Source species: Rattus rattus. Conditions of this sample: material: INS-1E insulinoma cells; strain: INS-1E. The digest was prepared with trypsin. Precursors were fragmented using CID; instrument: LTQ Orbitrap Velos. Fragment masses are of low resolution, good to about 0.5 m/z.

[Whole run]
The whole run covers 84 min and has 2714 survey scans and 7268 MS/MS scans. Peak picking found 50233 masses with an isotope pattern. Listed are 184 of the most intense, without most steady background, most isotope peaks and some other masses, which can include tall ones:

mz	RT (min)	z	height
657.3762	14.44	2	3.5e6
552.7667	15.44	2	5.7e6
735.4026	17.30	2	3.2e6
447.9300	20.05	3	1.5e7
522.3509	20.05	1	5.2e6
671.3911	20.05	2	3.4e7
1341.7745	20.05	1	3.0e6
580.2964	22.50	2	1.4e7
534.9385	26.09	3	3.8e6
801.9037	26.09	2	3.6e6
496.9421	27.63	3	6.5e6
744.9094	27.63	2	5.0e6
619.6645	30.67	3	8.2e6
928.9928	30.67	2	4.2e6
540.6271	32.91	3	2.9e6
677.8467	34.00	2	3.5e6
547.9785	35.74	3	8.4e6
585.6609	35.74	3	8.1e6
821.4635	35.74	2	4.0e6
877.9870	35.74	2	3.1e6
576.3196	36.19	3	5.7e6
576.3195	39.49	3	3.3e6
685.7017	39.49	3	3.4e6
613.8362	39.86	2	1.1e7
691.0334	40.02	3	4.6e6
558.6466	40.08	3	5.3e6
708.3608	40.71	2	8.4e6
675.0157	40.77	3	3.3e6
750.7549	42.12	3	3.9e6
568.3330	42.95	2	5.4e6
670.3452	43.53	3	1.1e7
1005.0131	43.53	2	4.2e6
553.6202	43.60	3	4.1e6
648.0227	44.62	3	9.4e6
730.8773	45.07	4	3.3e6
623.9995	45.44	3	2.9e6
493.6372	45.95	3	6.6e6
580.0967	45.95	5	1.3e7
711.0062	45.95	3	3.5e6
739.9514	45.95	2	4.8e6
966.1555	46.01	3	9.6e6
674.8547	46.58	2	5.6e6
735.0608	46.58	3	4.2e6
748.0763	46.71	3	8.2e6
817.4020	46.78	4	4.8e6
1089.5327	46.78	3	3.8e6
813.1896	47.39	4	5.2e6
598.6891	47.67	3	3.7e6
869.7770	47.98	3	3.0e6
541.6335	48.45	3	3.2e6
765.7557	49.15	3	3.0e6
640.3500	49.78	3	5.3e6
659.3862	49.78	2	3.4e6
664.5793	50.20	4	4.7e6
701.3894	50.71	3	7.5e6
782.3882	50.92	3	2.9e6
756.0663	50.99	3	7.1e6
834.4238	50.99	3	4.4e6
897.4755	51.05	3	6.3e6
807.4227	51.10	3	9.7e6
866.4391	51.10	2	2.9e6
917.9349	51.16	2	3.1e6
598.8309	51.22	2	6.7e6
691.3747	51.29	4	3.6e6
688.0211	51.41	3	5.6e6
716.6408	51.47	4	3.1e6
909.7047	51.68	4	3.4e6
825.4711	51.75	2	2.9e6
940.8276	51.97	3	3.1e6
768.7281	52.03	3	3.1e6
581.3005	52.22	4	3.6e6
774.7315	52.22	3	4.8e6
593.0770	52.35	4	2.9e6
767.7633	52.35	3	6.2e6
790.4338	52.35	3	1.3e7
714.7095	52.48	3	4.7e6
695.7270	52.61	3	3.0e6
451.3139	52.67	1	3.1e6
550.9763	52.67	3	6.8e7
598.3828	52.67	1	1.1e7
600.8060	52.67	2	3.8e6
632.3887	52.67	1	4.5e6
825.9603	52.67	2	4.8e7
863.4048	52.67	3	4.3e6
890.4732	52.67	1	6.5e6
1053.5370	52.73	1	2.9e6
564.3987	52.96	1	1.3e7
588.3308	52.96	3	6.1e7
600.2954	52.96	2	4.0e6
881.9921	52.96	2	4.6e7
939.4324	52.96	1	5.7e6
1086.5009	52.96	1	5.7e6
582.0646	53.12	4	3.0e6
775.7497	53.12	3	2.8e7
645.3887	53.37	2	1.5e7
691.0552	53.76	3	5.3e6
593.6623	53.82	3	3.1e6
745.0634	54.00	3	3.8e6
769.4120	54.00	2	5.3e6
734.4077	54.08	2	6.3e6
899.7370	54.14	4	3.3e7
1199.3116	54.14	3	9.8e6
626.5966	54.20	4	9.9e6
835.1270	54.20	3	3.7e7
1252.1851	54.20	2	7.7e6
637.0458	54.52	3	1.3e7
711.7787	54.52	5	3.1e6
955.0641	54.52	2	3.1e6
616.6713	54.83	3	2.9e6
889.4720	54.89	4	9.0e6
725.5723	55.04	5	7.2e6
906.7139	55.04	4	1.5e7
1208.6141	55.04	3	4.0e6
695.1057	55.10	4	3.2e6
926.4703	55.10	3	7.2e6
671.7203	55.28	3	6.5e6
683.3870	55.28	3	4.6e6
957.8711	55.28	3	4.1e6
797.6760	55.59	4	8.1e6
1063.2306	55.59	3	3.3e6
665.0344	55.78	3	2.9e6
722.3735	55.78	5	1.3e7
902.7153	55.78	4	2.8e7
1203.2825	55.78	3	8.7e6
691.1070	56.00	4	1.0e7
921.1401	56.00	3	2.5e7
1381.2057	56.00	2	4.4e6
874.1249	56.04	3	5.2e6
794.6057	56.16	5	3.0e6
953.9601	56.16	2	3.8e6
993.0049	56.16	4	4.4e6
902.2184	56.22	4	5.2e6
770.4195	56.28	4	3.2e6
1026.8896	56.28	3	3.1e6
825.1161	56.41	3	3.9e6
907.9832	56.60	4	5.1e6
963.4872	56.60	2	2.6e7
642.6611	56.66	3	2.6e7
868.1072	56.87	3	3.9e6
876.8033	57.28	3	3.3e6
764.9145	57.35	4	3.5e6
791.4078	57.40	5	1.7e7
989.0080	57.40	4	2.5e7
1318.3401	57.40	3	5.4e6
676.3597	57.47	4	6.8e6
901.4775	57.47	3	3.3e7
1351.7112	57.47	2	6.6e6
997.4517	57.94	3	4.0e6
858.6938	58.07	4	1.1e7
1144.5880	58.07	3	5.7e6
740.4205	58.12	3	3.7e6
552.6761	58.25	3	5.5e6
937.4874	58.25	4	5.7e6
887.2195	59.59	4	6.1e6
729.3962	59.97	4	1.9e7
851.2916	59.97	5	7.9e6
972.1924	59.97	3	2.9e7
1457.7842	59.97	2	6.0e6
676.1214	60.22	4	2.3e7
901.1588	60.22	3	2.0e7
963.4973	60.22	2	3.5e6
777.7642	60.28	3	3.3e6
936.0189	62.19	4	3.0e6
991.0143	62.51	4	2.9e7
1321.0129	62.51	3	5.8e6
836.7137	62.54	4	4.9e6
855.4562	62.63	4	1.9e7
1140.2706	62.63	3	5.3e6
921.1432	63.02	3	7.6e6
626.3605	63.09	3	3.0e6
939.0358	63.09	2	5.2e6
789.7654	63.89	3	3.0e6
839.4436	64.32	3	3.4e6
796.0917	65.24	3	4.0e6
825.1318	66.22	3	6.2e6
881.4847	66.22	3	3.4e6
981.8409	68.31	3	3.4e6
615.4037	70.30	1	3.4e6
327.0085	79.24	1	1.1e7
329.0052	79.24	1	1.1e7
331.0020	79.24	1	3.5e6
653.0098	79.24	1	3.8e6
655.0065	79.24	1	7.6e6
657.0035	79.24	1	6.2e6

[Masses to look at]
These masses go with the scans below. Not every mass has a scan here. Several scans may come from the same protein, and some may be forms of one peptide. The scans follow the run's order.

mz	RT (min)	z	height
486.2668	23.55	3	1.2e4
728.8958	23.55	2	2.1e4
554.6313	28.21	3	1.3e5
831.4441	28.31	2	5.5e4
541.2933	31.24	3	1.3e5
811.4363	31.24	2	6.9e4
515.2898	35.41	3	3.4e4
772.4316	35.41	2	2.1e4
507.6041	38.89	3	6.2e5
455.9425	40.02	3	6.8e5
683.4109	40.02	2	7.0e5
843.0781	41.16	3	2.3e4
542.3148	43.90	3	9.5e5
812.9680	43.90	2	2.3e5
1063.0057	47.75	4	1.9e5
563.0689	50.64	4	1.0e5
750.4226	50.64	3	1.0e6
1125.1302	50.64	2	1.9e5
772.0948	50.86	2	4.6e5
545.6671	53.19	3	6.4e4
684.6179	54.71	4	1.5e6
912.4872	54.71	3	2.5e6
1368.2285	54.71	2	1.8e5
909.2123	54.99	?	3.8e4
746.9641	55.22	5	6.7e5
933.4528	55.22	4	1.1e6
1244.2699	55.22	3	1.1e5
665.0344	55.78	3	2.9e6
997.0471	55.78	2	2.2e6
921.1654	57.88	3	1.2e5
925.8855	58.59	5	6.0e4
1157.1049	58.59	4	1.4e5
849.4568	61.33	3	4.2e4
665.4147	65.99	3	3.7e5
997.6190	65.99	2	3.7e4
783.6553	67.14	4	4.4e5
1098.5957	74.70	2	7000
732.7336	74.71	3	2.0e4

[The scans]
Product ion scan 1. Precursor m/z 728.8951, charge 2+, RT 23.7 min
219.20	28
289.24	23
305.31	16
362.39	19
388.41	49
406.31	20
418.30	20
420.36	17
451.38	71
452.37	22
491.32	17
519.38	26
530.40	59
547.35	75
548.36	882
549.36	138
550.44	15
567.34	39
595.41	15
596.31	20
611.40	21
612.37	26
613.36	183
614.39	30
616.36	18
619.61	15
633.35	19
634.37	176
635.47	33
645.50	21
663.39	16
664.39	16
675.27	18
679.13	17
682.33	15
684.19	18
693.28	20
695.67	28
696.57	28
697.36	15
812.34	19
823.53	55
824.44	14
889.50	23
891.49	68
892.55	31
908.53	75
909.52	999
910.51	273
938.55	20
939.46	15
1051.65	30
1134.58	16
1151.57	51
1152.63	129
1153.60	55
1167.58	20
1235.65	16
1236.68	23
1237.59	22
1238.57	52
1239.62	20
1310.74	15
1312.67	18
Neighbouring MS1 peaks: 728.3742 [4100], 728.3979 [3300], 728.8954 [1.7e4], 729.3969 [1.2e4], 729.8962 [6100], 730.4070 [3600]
Peptide call: [iTRAQ8plex]-TLDC[Carbamidomethyl]DPK[iTRAQ8plex] [secure, 99%]
Fragment annotation:
  406.31 b1
  451.38 y1
  452.37 y1 iso1
  519.38 b2
  530.40 y2-H2O
  548.36 y2
  549.36 y2 iso1
  634.37 b3
  635.47 b3 iso1
  645.50 y3-H2O
  823.53 y4
  824.44 y4 iso1
  891.49 b5-H2O
  892.55 b5-H2O iso1
  909.52 b5
  910.51 b5 iso1
  1051.65 y6

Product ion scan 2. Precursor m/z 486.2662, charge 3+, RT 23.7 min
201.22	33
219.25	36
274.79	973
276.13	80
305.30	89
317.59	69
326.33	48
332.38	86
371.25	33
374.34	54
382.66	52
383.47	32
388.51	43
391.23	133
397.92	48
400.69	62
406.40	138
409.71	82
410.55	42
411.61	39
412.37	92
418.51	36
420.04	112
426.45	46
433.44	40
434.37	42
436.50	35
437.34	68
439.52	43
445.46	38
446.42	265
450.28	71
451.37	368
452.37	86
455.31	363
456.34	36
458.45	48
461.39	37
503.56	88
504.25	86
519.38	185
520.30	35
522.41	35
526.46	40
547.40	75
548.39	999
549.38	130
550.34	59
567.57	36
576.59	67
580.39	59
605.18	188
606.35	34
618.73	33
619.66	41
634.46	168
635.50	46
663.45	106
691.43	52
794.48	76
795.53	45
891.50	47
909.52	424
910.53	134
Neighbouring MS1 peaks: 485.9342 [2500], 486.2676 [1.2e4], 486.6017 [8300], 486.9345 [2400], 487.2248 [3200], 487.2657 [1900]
The same neutral mass as scan 1, in a different charge state and at about the same time. Recurring here: scan 1's b1, b2, b3, b5, y1 and y2.
Peptide call: [iTRAQ8plex]-TLDC[Carbamidomethyl]DPK[iTRAQ8plex] [secure, 99%]
Fragment annotation:
  274.79 y2^2+
  332.38 y3^2+
  406.40 b1
  412.37 y4^2+
  434.37 y1-NH3
  446.42 b5-H2O^2+
  451.37 y1
  452.37 y1 iso1
  455.31 b5^2+
  519.38 b2
  520.30 b2 iso1
  526.46 y6^2+
  548.39 y2
  549.38 y2 iso1
  634.46 b3
  635.50 b3 iso1
  663.45 y3
  794.48 b4
  795.53 b4 iso1
  891.50 b5-H2O
  909.52 b5
  910.53 b5 iso1

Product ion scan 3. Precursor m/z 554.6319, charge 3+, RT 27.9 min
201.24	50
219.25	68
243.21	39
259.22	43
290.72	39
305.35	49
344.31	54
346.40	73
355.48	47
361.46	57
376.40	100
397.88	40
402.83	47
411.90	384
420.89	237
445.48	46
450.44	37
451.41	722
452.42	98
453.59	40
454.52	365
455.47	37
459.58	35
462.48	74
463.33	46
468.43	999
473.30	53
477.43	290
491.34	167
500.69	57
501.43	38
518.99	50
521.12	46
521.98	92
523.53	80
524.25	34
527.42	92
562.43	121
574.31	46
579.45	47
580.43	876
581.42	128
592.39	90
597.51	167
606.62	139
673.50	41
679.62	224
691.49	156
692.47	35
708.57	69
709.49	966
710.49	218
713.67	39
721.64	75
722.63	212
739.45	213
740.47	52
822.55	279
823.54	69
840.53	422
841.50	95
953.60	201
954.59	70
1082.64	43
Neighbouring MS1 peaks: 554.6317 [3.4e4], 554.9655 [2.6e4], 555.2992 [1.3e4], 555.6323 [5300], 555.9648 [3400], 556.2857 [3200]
Peptide call: [iTRAQ8plex]-ADTM[Oxidation]TLEEK[iTRAQ8plex] [secure, 99%]
Fragment annotation:
  290.72 y2^2+
  376.40 b1
  402.83 y4-H2O^2+
  411.90 y4^2+
  420.89 b5^2+
  451.41 y1
  452.42 y1 iso1
  462.48 y5^2+
  468.43 b6-H2O^2+
  473.30 b2-H2O
  477.43 b6^2+
  491.34 b2
  562.43 y2-H2O
  574.31 b3-H2O
  580.43 y2
  581.42 y2 iso1
  592.39 b3
  597.51 b8-H2O^2+
  606.62 b8^2+
  691.49 y3-H2O
  709.49 y3
  710.49 y3 iso1
  739.45 b4
  740.47 b4 iso1
  822.55 y4
  823.54 y4 iso1
  840.53 b5
  841.50 b5 iso1
  953.60 b6
  954.59 b6 iso1
  1082.64 b7

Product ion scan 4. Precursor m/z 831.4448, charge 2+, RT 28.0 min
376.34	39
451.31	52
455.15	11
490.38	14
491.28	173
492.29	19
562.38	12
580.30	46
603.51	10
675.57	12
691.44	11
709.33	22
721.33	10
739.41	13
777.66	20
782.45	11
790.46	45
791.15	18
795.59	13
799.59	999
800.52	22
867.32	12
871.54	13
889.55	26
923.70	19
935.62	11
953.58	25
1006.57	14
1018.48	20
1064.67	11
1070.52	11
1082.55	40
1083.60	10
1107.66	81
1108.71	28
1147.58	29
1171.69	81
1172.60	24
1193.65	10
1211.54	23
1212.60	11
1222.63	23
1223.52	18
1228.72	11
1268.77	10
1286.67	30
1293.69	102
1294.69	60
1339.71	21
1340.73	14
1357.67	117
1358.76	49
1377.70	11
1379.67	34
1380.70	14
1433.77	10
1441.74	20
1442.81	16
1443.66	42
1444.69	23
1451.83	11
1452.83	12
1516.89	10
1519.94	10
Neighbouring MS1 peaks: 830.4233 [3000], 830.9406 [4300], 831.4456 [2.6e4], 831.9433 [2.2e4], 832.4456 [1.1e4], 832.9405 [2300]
Same neutral mass as scan 3, in a different charge state and at about the same time. Recurring here: scan 3's b1, b2, b4, b6, b7, y1, y2 and y3.
Peptide call: [iTRAQ8plex]-ADTM[Oxidation]TLEEK[iTRAQ8plex] [secure, 99%]
Fragment annotation:
  376.34 b1
  451.31 y1
  491.28 b2
  492.29 b2 iso1
  580.30 y2
  709.33 y3
  739.41 b4
  953.58 b6
  1082.55 b7
  1083.60 b7 iso1
  1171.69 y7
  1172.60 y7 iso1
  1211.54 b8
  1212.60 b8 iso1
  1286.67 y8

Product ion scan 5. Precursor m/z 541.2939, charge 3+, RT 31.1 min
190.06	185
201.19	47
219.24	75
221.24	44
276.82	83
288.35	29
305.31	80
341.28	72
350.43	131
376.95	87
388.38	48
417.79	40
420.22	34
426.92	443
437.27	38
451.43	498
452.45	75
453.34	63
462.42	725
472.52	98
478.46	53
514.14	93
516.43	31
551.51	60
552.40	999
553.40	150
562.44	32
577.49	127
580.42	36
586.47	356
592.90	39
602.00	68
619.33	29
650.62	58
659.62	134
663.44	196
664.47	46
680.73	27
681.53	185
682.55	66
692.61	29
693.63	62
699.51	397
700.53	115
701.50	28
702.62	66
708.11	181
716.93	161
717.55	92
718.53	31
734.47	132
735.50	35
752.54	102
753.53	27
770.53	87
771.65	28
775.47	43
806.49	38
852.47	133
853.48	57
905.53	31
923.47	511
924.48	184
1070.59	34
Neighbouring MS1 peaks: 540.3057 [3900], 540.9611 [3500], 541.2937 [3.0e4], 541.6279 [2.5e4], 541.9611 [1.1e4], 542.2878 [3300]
Peptide call: [Acetyl]-M[Oxidation]DDK[iTRAQ8plex]AFTK[iTRAQ8plex] [secure, 99%]
Fragment annotation:
  190.06 b1
  276.82 y2^2+
  350.43 y3^2+
  376.95 y4-H2O^2+
  420.22 b3
  426.92 b4^2+
  451.43 y1
  452.45 y1 iso1
  462.42 b5^2+
  552.40 y2
  553.40 y2 iso1
  577.49 b7-H2O^2+
  586.47 b7^2+
  602.00 y5^2+
  659.62 y6^2+
  681.53 y3-H2O
  699.51 y3
  700.53 y3 iso1
  708.11 y7-H2O^2+
  716.93 y7^2+
  752.54 y4-H2O
  770.53 y4
  771.65 y4 iso1
  852.47 b4
  853.48 b4 iso1
  923.47 b5
  924.48 b5 iso1
  1070.59 b6

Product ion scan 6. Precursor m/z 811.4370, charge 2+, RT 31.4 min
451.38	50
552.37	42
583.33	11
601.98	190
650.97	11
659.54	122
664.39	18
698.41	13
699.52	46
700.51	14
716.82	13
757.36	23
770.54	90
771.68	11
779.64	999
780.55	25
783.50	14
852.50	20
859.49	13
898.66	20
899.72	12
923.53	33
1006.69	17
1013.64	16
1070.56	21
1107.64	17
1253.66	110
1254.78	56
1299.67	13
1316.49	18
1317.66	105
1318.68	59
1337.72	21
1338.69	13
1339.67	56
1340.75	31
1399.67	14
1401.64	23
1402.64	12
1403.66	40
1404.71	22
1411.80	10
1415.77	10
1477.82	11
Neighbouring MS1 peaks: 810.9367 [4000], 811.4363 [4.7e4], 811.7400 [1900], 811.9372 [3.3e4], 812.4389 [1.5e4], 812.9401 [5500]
Same neutral mass as scan 5, at another charge and at about the same time. Recurring here: scan 5's b5, b6, y1, y2, y3, y4, y5^2+ and y6^2+.
Peptide call: [Acetyl]-M[Oxidation]DDK[iTRAQ8plex]AFTK[iTRAQ8plex] [secure, 99%]
Fragment annotation:
  451.38 y1
  552.37 y2
  601.98 y5^2+
  659.54 y6^2+
  699.52 y3
  700.51 y3 iso1
  770.54 y4
  771.68 y4 iso1
  852.50 b4
  923.53 b5
  1070.56 b6
  1317.66 y6
  1318.68 y6 iso1

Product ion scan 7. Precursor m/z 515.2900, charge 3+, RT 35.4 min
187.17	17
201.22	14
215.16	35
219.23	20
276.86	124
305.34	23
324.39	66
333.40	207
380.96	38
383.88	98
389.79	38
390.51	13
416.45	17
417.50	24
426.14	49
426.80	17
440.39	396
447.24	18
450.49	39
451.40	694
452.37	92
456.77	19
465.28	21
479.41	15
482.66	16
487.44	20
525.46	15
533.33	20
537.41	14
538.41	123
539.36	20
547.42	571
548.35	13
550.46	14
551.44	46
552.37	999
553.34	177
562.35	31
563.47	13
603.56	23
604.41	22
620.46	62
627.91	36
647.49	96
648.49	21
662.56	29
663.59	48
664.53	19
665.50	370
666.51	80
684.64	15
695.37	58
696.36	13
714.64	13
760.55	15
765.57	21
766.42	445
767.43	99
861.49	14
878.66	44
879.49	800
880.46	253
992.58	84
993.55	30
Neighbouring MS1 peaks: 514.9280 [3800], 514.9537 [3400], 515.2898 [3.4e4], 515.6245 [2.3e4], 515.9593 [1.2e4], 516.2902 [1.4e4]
Peptide call: [iTRAQ8plex]-C[Carbamidomethyl]DDAIITK[iTRAQ8plex] [secure, 99%]
Fragment annotation:
  276.86 y2^2+
  333.40 y3^2+
  380.96 y4-H2O^2+
  383.88 b4^2+
  389.79 y4^2+
  440.39 b5^2+
  451.40 y1
  452.37 y1 iso1
  465.28 b1
  538.41 b7-H2O^2+
  547.42 b7^2+
  552.37 y2 or a2
  562.35 b2-H2O
  563.47 b2-H2O iso1
  647.49 y3-H2O
  665.50 y3
  666.51 y3 iso1
  695.37 b3
  696.36 b3 iso1
  766.42 b4
  767.43 b4 iso1
  879.49 b5
  880.46 b5 iso1
  992.58 b6
  993.55 b6 iso1

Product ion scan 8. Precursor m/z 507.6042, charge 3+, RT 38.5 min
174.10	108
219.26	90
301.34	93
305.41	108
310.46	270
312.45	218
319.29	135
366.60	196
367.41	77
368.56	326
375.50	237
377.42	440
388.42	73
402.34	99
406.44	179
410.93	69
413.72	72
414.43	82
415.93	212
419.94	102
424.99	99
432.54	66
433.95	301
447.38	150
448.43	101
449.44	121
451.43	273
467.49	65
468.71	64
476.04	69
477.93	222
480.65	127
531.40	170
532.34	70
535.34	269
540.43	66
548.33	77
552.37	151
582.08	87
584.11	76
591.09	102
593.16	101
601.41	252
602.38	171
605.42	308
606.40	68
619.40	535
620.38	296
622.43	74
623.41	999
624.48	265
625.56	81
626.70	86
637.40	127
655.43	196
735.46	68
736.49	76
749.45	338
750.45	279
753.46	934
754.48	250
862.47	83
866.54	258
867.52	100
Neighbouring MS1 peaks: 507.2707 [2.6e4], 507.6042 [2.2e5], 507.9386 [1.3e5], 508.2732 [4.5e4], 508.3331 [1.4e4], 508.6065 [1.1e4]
Peptide call: unassigned

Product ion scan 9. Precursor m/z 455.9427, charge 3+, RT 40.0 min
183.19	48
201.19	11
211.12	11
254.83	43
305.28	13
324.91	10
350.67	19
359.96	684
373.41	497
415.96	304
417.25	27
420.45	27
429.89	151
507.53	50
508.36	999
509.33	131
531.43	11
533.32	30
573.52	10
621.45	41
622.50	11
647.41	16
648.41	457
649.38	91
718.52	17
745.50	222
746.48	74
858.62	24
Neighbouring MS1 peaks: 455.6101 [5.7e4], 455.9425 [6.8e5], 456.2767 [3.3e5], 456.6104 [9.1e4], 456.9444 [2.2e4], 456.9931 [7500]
Peptide call: [iTRAQ8plex]-DLDPIGK[iTRAQ8plex] [secure, 99%]
Fragment annotation:
  254.83 y2^2+
  359.96 y4^2+
  373.41 b4^2+
  417.25 y5^2+
  420.45 b1
  429.89 b5^2+
  508.36 y2
  509.33 y2 iso1
  533.32 b2
  621.45 y3
  622.50 y3 iso1
  648.41 b3
  649.38 b3 iso1
  718.52 y4
  745.50 b4
  746.48 b4 iso1
  858.62 b5

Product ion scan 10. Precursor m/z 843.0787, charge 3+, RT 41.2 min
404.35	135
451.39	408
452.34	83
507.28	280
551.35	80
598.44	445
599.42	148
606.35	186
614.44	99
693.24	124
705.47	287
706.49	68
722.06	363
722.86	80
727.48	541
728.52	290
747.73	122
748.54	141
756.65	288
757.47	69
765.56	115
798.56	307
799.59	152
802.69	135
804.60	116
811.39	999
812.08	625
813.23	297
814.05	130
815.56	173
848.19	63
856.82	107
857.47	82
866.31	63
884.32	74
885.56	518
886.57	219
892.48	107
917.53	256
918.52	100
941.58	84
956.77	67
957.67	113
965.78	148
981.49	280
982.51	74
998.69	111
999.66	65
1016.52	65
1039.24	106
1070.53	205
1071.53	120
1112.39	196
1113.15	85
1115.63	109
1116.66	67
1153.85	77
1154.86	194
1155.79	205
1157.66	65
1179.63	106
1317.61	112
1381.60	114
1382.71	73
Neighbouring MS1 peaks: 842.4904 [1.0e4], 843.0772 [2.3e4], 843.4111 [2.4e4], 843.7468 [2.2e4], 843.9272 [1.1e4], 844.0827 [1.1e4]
Peptide call: [iTRAQ8plex]-VM[Oxidation]NM[Oxidation]EESNNGSLSAEFK[iTRAQ8plex] [secure, 99%]
Fragment annotation:
  404.35 b1
  451.39 y1
  452.34 y1 iso1
  551.35 b2
  598.44 y2
  599.42 y2 iso1
  722.06 b10^2+
  727.48 y3
  728.52 y3 iso1
  765.56 b11^2+
  798.56 y4
  799.59 y4 iso1
  885.56 y5
  886.57 y5 iso1
  941.58 b5
  965.78 b15^2+
  998.69 y6
  999.66 y6 iso1
  1039.24 b16^2+
  1070.53 b6
  1071.53 b6 iso1
  1157.66 b7

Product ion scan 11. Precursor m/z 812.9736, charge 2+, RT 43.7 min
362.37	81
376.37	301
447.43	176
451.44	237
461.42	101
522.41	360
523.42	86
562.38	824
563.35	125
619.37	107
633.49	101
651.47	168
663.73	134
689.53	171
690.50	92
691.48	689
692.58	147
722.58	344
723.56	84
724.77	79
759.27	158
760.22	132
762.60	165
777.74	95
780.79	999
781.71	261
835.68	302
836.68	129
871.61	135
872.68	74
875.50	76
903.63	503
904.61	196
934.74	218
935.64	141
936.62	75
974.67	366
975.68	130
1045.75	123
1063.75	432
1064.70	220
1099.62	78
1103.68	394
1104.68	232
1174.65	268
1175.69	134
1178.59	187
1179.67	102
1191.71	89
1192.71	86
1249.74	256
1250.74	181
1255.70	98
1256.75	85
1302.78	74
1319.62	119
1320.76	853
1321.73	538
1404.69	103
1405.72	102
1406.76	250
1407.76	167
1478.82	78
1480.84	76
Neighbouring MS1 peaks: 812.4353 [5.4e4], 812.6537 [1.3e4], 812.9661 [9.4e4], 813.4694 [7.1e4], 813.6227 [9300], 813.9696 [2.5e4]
Peptide call: [iTRAQ8plex]-AADEVLAEAK[iTRAQ8plex] [secure, 99%]
Fragment annotation:
  376.37 b1
  447.43 b2
  451.44 y1
  522.41 y2
  523.42 y2 iso1
  562.38 b3
  563.35 b3 iso1
  633.49 y3-H2O
  651.47 y3
  691.48 b4
  692.58 b4 iso1
  722.58 y4
  723.56 y4 iso1
  835.68 y5
  836.68 y5 iso1
  875.50 a6
  903.63 b6
  904.61 b6 iso1
  934.74 y6
  935.64 y6 iso1
  974.67 b7
  975.68 b7 iso1
  1045.75 y7-H2O
  1063.75 y7
  1064.70 y7 iso1
  1103.68 b8
  1104.68 b8 iso1
  1174.65 b9
  1175.69 b9 iso1
  1249.74 y9
  1250.74 y9 iso1

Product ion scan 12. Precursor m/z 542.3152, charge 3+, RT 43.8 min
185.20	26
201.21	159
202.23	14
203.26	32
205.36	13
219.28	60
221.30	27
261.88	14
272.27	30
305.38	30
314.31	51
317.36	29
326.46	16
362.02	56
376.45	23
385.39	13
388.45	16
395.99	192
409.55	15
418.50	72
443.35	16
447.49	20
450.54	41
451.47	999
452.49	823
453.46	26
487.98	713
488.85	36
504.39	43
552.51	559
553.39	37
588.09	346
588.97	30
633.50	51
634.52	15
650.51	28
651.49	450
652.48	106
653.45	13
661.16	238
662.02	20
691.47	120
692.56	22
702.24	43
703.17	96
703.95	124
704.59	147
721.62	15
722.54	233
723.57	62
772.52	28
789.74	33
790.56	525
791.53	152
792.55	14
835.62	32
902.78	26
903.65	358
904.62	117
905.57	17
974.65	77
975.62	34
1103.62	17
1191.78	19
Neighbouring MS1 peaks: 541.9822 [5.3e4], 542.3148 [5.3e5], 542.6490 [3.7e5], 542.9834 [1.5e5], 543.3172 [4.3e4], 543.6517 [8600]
Same neutral mass as scan 11, at another charge and at about the same time. Recurring here: that scan's b2, b4, b6, b7, y1, y3, y4 and y5.
Peptide call: [iTRAQ8plex]-AADEVLAEAK[iTRAQ8plex] [secure, 99%]
Fragment annotation:
  362.02 y4^2+
  376.45 b1
  395.99 b5^2+
  418.50 y5^2+
  447.49 b2
  451.47 y1
  487.98 b7^2+
  504.39 y2-H2O
  552.51 b8^2+
  588.09 b9^2+
  633.50 y3-H2O
  634.52 y3-H2O iso1
  651.49 y3
  652.48 y3 iso1
  691.47 b4
  692.56 b4 iso1
  704.59 y4-H2O
  722.54 y4
  723.57 y4 iso1
  772.52 b5-H2O
  790.56 b5
  791.53 b5 iso1
  835.62 y5
  903.65 b6
  904.62 b6 iso1
  974.65 b7
  975.62 b7 iso1

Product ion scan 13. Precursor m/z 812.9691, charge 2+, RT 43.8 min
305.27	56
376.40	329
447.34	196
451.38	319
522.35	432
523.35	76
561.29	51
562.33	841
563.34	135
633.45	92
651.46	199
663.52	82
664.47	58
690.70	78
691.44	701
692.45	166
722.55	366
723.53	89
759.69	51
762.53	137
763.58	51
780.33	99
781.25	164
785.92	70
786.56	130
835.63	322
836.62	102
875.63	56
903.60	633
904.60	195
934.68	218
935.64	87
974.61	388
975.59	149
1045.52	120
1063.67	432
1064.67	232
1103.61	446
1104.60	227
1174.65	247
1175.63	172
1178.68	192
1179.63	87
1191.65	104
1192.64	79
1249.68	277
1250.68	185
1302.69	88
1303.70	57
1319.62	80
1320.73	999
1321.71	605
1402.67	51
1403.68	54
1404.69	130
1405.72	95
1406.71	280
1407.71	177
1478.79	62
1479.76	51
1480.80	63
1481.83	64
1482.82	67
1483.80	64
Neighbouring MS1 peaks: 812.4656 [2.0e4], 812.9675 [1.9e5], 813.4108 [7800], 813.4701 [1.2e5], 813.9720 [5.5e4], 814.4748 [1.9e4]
The same neutral mass as scan 12, in a different charge state and at about the same time. Recurring here: scan 12's b2, b4, b6, b7, y1, y3, y4 and y5.
Peptide call: [iTRAQ8plex]-AADEVLAEAK[iTRAQ8plex] [secure, 99%]
Fragment annotation:
  376.40 b1
  447.34 b2
  451.38 y1
  522.35 y2
  523.35 y2 iso1
  562.33 b3
  563.34 b3 iso1
  633.45 y3-H2O
  651.46 y3
  691.44 b4
  692.45 b4 iso1
  722.55 y4
  723.53 y4 iso1
  762.53 a5
  835.63 y5
  836.62 y5 iso1
  875.63 a6
  903.60 b6
  904.60 b6 iso1
  934.68 y6
  935.64 y6 iso1
  974.61 b7
  975.59 b7 iso1
  1063.67 y7
  1064.67 y7 iso1
  1103.61 b8
  1104.60 b8 iso1
  1174.65 b9
  1175.63 b9 iso1
  1178.68 y8
  1179.63 y8 iso1
  1249.68 y9
  1250.68 y9 iso1

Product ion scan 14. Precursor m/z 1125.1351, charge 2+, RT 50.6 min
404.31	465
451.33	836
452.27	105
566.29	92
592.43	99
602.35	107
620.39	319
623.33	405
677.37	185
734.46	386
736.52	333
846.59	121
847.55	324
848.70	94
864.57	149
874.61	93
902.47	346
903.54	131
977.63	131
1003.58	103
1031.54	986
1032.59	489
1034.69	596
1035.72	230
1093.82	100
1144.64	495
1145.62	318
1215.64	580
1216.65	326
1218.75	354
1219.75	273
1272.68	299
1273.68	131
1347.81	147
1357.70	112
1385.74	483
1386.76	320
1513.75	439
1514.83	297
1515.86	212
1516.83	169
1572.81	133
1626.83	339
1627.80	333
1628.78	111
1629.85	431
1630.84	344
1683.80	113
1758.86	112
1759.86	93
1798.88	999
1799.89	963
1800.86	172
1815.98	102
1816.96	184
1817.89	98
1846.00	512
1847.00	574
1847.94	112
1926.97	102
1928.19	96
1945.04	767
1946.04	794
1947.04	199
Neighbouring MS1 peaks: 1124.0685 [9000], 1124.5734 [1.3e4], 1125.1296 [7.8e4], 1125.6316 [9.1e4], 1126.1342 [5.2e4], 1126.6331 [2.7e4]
Peptide call: [iTRAQ8plex]-VSEGGPAEIAGLQIGDK[iTRAQ8plex] [secure, 99%]
Fragment annotation:
  404.31 b1
  451.33 y1
  452.27 y1 iso1
  566.29 y2
  592.43 a3
  602.35 b3-H2O
  620.39 b3
  623.33 y3
  677.37 b4
  734.46 b5
  736.52 y4
  846.59 y5-H2O
  864.57 y5
  874.61 a7
  902.47 b7
  903.54 b7 iso1
  977.63 y6
  1003.58 a8
  1031.54 b8
  1032.59 b8 iso1
  1034.69 y7
  1035.72 y7 iso1
  1144.64 b9
  1145.62 b9 iso1
  1215.64 b10
  1216.65 b10 iso1
  1218.75 y9
  1219.75 y9 iso1
  1272.68 b11
  1273.68 b11 iso1
  1347.81 y10
  1385.74 b12
  1386.76 b12 iso1
  1513.75 b13
  1514.83 b13 iso1
  1515.86 y12
  1516.83 y12 iso1
  1572.81 y13
  1626.83 b14
  1627.80 b14 iso1
  1629.85 y14
  1630.84 y14 iso1
  1683.80 b15
  1758.86 y15
  1759.86 y15 iso1
  1798.88 b16
  1799.89 b16 iso1
  1846.00 y16
  1847.00 y16 iso1

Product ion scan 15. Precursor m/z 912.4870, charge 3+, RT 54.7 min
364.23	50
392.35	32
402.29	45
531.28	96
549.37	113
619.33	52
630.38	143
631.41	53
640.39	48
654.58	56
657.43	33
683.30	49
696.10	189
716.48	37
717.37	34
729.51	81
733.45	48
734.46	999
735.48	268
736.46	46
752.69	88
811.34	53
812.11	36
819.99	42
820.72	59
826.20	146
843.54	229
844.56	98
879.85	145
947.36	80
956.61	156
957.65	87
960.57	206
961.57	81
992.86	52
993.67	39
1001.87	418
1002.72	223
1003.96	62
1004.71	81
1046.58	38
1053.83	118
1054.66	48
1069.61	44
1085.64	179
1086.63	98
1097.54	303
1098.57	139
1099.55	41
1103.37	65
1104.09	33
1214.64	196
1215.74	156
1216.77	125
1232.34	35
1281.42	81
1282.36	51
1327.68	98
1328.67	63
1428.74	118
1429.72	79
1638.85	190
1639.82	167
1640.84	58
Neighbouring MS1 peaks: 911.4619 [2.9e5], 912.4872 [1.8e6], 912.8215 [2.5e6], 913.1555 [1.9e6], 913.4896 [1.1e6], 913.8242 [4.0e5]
Peptide call: [iTRAQ8plex]-SINDPEHPLTLEELNVVEQVR [secure, 99%]
Fragment annotation:
  364.23 a1
  392.35 b1
  402.29 y3
  531.28 y4
  549.37 b7^2+
  619.33 b3
  630.38 y5
  631.41 y5 iso1
  654.58 b9^2+
  696.10 b10-H2O^2+
  716.48 b4-H2O
  729.51 y6
  734.46 b4
  735.48 b4 iso1
  752.69 b11-H2O^2+
  819.99 y14^2+
  826.20 b12^2+
  843.54 y7
  844.56 y7 iso1
  947.36 b14^2+
  956.61 y8
  957.65 y8 iso1
  960.57 b6
  961.57 b6 iso1
  1001.87 y17^2+
  1053.83 b16^2+
  1069.61 a7
  1085.64 y9
  1086.63 y9 iso1
  1097.54 b7
  1098.57 b7 iso1
  1103.37 b17^2+
  1214.64 y10
  1215.74 y10 iso1
  1281.42 b20^2+
  1327.68 y11
  1328.67 y11 iso1
  1428.74 y12
  1429.72 y12 iso1
  1638.85 y14
  1639.82 y14 iso1

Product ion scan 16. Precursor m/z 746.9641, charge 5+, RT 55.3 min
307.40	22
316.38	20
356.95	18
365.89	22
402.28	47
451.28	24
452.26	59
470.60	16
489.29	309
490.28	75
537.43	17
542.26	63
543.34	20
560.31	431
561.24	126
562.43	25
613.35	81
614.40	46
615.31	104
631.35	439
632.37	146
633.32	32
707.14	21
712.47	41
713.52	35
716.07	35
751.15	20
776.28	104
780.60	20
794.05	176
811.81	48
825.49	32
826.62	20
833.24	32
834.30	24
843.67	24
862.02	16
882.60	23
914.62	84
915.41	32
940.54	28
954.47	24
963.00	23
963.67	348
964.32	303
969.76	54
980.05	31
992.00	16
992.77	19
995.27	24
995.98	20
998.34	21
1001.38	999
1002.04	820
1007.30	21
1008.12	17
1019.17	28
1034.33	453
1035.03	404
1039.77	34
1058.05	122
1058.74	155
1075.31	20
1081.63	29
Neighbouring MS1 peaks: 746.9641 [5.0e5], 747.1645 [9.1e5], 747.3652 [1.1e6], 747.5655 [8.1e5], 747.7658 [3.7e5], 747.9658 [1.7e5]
Peptide call: [iTRAQ8plex]-M[Oxidation]YPIDFEK[iTRAQ8plex]DDDSNFHM[Oxidation]DFIVAASNLR [secure, 99%]
Fragment annotation:
  402.28 y3
  452.26 b1
  489.29 y4
  490.28 y4 iso1
  560.31 y5
  561.24 y5 iso1
  613.35 y6-H2O
  615.31 b2
  631.35 y6
  632.37 y6 iso1
  914.62 b17^3+
  940.54 b5
  963.67 b18^3+
  1001.38 b19^3+
  1034.33 b20^3+
  1058.05 b21^3+

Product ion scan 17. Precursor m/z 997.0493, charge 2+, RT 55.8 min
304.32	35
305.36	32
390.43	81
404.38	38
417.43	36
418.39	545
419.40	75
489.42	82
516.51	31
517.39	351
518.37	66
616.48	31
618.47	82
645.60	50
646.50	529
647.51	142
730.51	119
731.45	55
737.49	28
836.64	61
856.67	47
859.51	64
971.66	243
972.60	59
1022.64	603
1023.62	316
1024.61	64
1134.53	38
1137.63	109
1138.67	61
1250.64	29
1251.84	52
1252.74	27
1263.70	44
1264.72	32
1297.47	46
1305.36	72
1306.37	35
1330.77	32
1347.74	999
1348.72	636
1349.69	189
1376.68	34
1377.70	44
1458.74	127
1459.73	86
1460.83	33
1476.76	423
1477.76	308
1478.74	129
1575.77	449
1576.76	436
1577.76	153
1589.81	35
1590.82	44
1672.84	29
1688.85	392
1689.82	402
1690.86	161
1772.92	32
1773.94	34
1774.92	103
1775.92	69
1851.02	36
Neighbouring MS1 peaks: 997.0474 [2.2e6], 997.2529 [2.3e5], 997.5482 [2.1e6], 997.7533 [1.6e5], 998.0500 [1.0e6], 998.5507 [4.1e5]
Peptide call: [iTRAQ8plex]-LVEPLDYENVITQR [secure, 99%]
Fragment annotation:
  390.43 a1
  404.38 y3
  418.39 b1
  419.40 b1 iso1
  489.42 a2
  517.39 y4 or b2
  616.48 y5
  618.47 a3
  646.50 b3
  647.51 b3 iso1
  730.51 y6
  731.45 y6 iso1
  856.67 b5
  859.51 y7
  971.66 b6
  972.60 b6 iso1
  1022.64 y8
  1023.62 y8 iso1
  1137.63 y9
  1138.67 y9 iso1
  1250.64 y10
  1263.70 b8
  1264.72 b8 iso1
  1330.77 y11-NH3
  1347.74 y11
  1348.72 y11 iso1
  1377.70 b9
  1458.74 y12-H2O or b10-H2O
  1476.76 y12
  1477.76 y12 iso1
  1575.77 y13
  1576.76 y13 iso1
  1589.81 b11
  1672.84 b12-H2O

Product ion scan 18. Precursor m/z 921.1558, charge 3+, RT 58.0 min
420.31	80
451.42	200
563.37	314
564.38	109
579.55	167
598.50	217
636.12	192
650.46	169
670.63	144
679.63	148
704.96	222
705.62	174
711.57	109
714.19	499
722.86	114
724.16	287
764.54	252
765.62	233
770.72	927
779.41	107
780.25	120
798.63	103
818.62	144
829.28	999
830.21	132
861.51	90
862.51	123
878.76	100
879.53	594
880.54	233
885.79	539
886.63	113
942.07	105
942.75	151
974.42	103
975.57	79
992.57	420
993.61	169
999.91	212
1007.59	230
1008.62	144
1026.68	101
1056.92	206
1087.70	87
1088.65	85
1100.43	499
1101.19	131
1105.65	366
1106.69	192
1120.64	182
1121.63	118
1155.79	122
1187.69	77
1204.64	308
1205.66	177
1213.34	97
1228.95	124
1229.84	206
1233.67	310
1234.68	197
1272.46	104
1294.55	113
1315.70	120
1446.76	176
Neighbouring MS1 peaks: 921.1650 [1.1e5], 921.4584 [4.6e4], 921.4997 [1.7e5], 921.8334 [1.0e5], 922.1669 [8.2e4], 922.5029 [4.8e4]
Peptide call: [iTRAQ8plex]-DLSVVHSDLSSIVILDNSPGAYR [secure, 99%]
Fragment annotation:
  420.31 b1
  563.37 y5
  564.38 y5 iso1
  579.55 b8^2+
  636.12 b9^2+
  650.46 y6
  679.63 b10^2+
  722.86 b11^2+
  764.54 y7
  770.72 b12-H2O^2+
  779.41 b12^2+
  818.62 b5
  829.28 b13^2+
  861.51 y8-H2O
  879.53 y8
  880.54 y8 iso1
  885.79 b14^2+
  942.07 b15^2+
  992.57 y9
  993.61 y9 iso1
  999.91 b16^2+
  1056.92 b17^2+
  1100.43 b18^2+
  1105.65 y10
  1106.69 y10 iso1
  1187.69 y11-NH3
  1204.64 y11
  1205.66 y11 iso1
  1294.55 b22^2+

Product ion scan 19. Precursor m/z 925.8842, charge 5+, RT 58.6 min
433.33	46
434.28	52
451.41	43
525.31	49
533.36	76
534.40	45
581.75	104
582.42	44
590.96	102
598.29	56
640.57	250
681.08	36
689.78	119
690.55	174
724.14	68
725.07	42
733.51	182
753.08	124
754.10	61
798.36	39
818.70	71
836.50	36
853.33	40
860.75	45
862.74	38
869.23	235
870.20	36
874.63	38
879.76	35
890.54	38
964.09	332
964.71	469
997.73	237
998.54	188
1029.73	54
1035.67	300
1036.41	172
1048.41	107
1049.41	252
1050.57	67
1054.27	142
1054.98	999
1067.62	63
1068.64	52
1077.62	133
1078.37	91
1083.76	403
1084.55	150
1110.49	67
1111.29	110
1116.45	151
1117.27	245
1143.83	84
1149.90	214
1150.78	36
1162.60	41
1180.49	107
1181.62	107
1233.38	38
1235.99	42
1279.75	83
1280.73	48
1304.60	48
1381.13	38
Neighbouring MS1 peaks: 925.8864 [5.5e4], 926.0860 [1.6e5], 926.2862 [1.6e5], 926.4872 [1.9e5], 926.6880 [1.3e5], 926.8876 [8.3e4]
Peptide call: [iTRAQ8plex]-EVTSDSGSIVVSGLTPGVEYTYTIQVLRDGQERDAPIVNR [probable, 90%]
Fragment annotation:
  434.28 b1
  533.36 b2
  598.29 y5
  640.57 b10^2+
  733.51 b12^2+
  836.50 b5
  869.23 b15^2+ or y15^2+
  964.09 y25^3+
  997.73 y26^3+
  1035.67 y27^3+
  1049.41 b8-H2O
  1050.57 b8-H2O iso1
  1054.27 y28^3+
  1067.62 b8
  1068.64 b8 iso1
  1116.45 y30^3+
  1162.60 b9-H2O
  1180.49 b9
  1279.75 b10
  1280.73 b10 iso1

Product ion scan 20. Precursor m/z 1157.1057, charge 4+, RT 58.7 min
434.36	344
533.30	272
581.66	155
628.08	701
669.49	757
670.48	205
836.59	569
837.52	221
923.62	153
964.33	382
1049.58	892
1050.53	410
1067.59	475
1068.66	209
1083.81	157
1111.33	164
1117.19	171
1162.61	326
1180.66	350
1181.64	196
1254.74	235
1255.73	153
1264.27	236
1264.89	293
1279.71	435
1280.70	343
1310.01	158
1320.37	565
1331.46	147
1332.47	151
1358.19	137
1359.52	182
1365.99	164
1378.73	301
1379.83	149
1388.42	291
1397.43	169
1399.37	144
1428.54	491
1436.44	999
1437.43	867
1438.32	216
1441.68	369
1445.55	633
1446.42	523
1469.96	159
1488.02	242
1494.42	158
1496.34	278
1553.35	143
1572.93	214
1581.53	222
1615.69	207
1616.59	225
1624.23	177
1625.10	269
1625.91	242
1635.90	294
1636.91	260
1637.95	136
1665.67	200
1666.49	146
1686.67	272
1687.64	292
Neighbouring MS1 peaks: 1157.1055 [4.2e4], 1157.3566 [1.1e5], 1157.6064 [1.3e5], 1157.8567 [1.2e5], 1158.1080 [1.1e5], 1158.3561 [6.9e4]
Same neutral mass as scan 19, at another charge and at about the same time. Shared peaks include that scan's b1, b2, b8, b9 and b10.
Peptide call: [iTRAQ8plex]-EVTSDSGSIVVSGLTPGVEYTYTIQVLRDGQERDAPIVNR [probable, 90%]
Fragment annotation:
  434.36 b1
  533.30 b2
  628.08 y11^2+
  669.49 y6
  670.48 y6 iso1
  836.59 b5 or y21^3+
  923.62 b6
  1049.58 b8-H2O
  1050.53 b8-H2O iso1
  1067.59 b8
  1068.66 b8 iso1
  1162.61 b9-H2O
  1180.66 b9
  1181.64 b9 iso1
  1254.74 y11
  1255.73 y11 iso1
  1264.27 y35^3+
  1264.89 b22-H2O^2+
  1279.71 b10
  1280.70 b10 iso1
  1331.46 y37^3+
  1378.73 b11
  1379.83 b11 iso1
  1445.55 y25^2+
  1494.42 b26^2+
  1624.23 y29^2+
  1635.90 b14
  1636.91 b14 iso1
  1686.67 b29^2+

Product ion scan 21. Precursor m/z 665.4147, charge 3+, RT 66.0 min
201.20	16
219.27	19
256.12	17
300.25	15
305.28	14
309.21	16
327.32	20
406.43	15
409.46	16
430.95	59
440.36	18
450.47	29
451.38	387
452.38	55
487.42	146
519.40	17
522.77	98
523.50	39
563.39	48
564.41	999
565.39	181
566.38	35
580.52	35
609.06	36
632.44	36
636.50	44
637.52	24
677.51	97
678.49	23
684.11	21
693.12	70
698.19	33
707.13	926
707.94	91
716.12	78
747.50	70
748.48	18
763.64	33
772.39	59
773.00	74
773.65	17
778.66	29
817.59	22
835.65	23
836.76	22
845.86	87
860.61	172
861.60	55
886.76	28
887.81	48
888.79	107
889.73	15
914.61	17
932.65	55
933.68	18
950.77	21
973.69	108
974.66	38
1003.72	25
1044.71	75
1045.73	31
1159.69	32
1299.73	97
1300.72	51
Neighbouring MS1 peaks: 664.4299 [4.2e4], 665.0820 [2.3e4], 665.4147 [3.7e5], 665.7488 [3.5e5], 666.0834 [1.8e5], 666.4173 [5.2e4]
Peptide call: [iTRAQ8plex]-TLLDILADGTILK[iTRAQ8plex] [secure, 99%]
Fragment annotation:
  451.38 y1
  452.38 y1 iso1
  487.42 b6^2+
  519.40 b2
  522.77 b7^2+
  564.41 y2
  565.39 y2 iso1
  580.52 b8^2+
  609.06 b9^2+
  632.44 b3
  677.51 y3
  678.49 y3 iso1
  707.13 b11-H2O^2+
  716.12 b11^2+
  747.50 b4
  748.48 b4 iso1
  763.64 b12-H2O^2+
  778.66 y4
  817.59 y5-H2O
  835.65 y5
  860.61 b5
  861.60 b5 iso1
  932.65 y6-H2O
  933.68 y6-H2O iso1
  950.77 y6
  973.69 b6
  974.66 b6 iso1
  1044.71 b7
  1045.73 b7 iso1
  1159.69 b8
  1299.73 b10-H2O
  1300.72 b10-H2O iso1

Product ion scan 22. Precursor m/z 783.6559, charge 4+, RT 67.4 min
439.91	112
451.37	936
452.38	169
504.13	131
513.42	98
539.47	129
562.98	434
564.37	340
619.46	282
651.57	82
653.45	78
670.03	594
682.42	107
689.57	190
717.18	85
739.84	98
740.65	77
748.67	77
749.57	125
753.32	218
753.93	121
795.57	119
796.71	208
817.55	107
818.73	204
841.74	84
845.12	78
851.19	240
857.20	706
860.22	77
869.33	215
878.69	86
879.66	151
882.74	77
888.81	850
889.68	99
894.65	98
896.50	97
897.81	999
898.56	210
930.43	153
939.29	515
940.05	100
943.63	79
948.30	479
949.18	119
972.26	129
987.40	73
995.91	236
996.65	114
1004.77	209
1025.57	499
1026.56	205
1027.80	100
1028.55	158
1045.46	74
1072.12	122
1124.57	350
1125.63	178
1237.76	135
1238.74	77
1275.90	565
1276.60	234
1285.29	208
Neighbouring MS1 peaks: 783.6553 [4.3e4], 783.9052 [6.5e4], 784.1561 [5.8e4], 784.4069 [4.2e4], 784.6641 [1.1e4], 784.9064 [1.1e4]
Peptide call: [iTRAQ8plex]-DM[Oxidation]DLTEVITGTLW[Dioxidation]NLSSHDSIK[iTRAQ8plex] [favoured, 75%]
Fragment annotation:
  451.37 y1
  452.38 y1 iso1
  539.47 y7^2+ or a2
  562.98 b7^2+
  564.37 y2
  651.57 y3
  670.03 y15^3+ or b9^2+
  682.42 b3
  795.57 b4
  818.73 y11^2+
  860.22 y12-H2O^2+
  869.33 y12^2+
  896.50 b5
  897.81 y13^2+
  948.30 y14^2+
  1004.77 y15^2+
  1025.57 b6
  1026.56 b6 iso1
  1124.57 b7
  1125.63 b7 iso1
  1237.76 b8
  1238.74 b8 iso1
  1275.90 b20-H2O^2+

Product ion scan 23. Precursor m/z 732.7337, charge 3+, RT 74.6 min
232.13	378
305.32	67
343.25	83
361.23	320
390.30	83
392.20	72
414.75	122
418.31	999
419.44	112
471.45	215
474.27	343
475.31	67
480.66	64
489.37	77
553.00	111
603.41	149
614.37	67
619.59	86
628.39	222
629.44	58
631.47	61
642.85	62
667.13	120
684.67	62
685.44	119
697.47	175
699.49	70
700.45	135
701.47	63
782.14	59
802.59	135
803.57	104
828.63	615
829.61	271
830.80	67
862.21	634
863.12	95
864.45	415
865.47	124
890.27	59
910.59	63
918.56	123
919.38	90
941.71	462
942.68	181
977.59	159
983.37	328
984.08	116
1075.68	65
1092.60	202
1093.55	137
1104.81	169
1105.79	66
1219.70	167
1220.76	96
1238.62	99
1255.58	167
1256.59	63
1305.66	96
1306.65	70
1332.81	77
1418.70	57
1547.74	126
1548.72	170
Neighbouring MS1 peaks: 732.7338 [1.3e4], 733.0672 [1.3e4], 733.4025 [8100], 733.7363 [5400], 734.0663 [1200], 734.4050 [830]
Peptide call: [iTRAQ8plex]-IPSLIIYDIM[Oxidation]NELEGR [secure, 99%]
Fragment annotation:
  232.13 y2
  343.25 y3-H2O
  361.23 y3
  390.30 a1
  418.31 b1
  419.44 b1 iso1
  471.45 b6^2+
  474.27 y4
  475.31 y4 iso1
  489.37 y8^2+
  553.00 b7^2+
  603.41 y5
  628.39 y10^2+
  667.13 b9^2+
  697.47 b4-H2O
  699.49 y6-H2O
  700.45 y6-NH3
  701.47 y6-NH3 iso1
  828.63 b5
  829.61 b5 iso1
  862.21 b12^2+
  864.45 y7
  865.47 y7 iso1
  890.27 y15^2+
  918.56 b13^2+
  941.71 b6
  942.68 b6 iso1
  977.59 y8
  983.37 b14^2+
  1092.60 y9
  1093.55 y9 iso1
  1104.81 b7
  1105.79 b7 iso1
  1219.70 b8
  1220.76 b8 iso1
  1238.62 y10-NH3
  1255.58 y10
  1256.59 y10 iso1
  1332.81 b9

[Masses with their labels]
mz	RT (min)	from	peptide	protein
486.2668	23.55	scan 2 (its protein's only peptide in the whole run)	[iTRAQ8plex]-TLDC[Carbamidomethyl]DPK[iTRAQ8plex]	Glul (rests on one peptide)
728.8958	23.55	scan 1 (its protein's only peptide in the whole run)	[iTRAQ8plex]-TLDC[Carbamidomethyl]DPK[iTRAQ8plex]	Glul (rests on one peptide)
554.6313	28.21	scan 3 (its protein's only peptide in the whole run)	[iTRAQ8plex]-ADTM[Oxidation]TLEEK[iTRAQ8plex]	Septin3 (rests on one peptide)
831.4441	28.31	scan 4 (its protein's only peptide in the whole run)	[iTRAQ8plex]-ADTM[Oxidation]TLEEK[iTRAQ8plex]	Septin3 (rests on one peptide)
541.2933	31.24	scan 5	[Acetyl]-M[Oxidation]DDK[iTRAQ8plex]AFTK[iTRAQ8plex]	Ppp2cb
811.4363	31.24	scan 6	[Acetyl]-M[Oxidation]DDK[iTRAQ8plex]AFTK[iTRAQ8plex]	Ppp2cb
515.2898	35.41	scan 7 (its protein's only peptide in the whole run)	[iTRAQ8plex]-C[Carbamidomethyl]DDAIITK[iTRAQ8plex]	Usp22 (rests on one peptide)
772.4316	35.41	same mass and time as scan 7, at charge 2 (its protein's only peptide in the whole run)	[iTRAQ8plex]-C[Carbamidomethyl]DDAIITK[iTRAQ8plex]	Usp22 (rests on one peptide)
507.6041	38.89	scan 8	unassigned	-
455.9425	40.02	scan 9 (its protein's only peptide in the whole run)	[iTRAQ8plex]-DLDPIGK[iTRAQ8plex]	Pdcd6ip (rests on one peptide)
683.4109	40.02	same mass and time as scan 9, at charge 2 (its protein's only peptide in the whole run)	[iTRAQ8plex]-DLDPIGK[iTRAQ8plex]	Pdcd6ip (rests on one peptide)
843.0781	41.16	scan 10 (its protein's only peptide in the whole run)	[iTRAQ8plex]-VM[Oxidation]NM[Oxidation]EESNNGSLSAEFK[iTRAQ8plex]	Stat3 (rests on one peptide)
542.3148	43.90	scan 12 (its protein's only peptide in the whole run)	[iTRAQ8plex]-AADEVLAEAK[iTRAQ8plex]	Cdc73 (rests on one peptide)
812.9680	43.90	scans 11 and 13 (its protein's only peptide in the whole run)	[iTRAQ8plex]-AADEVLAEAK[iTRAQ8plex]	Cdc73 (rests on one peptide)
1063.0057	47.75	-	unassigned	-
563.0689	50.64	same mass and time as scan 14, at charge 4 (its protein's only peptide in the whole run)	[iTRAQ8plex]-VSEGGPAEIAGLQIGDK[iTRAQ8plex]	Tax1bp3 (rests on one peptide)
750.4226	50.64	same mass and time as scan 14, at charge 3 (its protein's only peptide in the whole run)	[iTRAQ8plex]-VSEGGPAEIAGLQIGDK[iTRAQ8plex]	Tax1bp3 (rests on one peptide)
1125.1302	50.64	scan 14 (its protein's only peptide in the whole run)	[iTRAQ8plex]-VSEGGPAEIAGLQIGDK[iTRAQ8plex]	Tax1bp3 (rests on one peptide)
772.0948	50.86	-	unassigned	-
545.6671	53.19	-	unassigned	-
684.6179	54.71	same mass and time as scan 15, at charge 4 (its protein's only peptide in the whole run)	[iTRAQ8plex]-SINDPEHPLTLEELNVVEQVR	Ciao2b (rests on one peptide)
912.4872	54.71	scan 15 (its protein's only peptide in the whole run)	[iTRAQ8plex]-SINDPEHPLTLEELNVVEQVR	Ciao2b (rests on one peptide)
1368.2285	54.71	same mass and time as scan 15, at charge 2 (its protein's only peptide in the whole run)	[iTRAQ8plex]-SINDPEHPLTLEELNVVEQVR	Ciao2b (rests on one peptide)
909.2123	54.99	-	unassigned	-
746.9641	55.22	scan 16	[iTRAQ8plex]-M[Oxidation]YPIDFEK[iTRAQ8plex]DDDSNFHM[Oxidation]DFIVAASNLR	Uba1
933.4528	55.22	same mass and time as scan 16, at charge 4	[iTRAQ8plex]-M[Oxidation]YPIDFEK[iTRAQ8plex]DDDSNFHM[Oxidation]DFIVAASNLR	Uba1
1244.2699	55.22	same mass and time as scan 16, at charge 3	[iTRAQ8plex]-M[Oxidation]YPIDFEK[iTRAQ8plex]DDDSNFHM[Oxidation]DFIVAASNLR	Uba1
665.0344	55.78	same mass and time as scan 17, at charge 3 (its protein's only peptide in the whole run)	[iTRAQ8plex]-LVEPLDYENVITQR	Dock11 (rests on one peptide)
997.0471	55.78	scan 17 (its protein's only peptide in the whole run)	[iTRAQ8plex]-LVEPLDYENVITQR	Dock11 (rests on one peptide)
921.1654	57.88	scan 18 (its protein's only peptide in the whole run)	[iTRAQ8plex]-DLSVVHSDLSSIVILDNSPGAYR	Ctdnep1 (rests on one peptide)
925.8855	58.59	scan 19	[iTRAQ8plex]-EVTSDSGSIVVSGLTPGVEYTYTIQVLRDGQERDAPIVNR	Fn1
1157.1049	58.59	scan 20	[iTRAQ8plex]-EVTSDSGSIVVSGLTPGVEYTYTIQVLRDGQERDAPIVNR	Fn1
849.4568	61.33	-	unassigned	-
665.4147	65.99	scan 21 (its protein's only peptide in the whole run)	[iTRAQ8plex]-TLLDILADGTILK[iTRAQ8plex]	Exd2 (rests on one peptide)
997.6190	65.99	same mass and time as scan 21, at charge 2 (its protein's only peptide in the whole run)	[iTRAQ8plex]-TLLDILADGTILK[iTRAQ8plex]	Exd2 (rests on one peptide)
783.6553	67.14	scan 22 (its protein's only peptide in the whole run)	[iTRAQ8plex]-DM[Oxidation]DLTEVITGTLW[Dioxidation]NLSSHDSIK[iTRAQ8plex] (uncertain)	Ctnnd1, if the peptide is right (rests on one peptide)
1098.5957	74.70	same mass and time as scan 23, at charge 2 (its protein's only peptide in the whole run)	[iTRAQ8plex]-IPSLIIYDIM[Oxidation]NELEGR	Ptcd3 (rests on one peptide)
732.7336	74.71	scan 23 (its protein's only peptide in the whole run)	[iTRAQ8plex]-IPSLIIYDIM[Oxidation]NELEGR	Ptcd3 (rests on one peptide)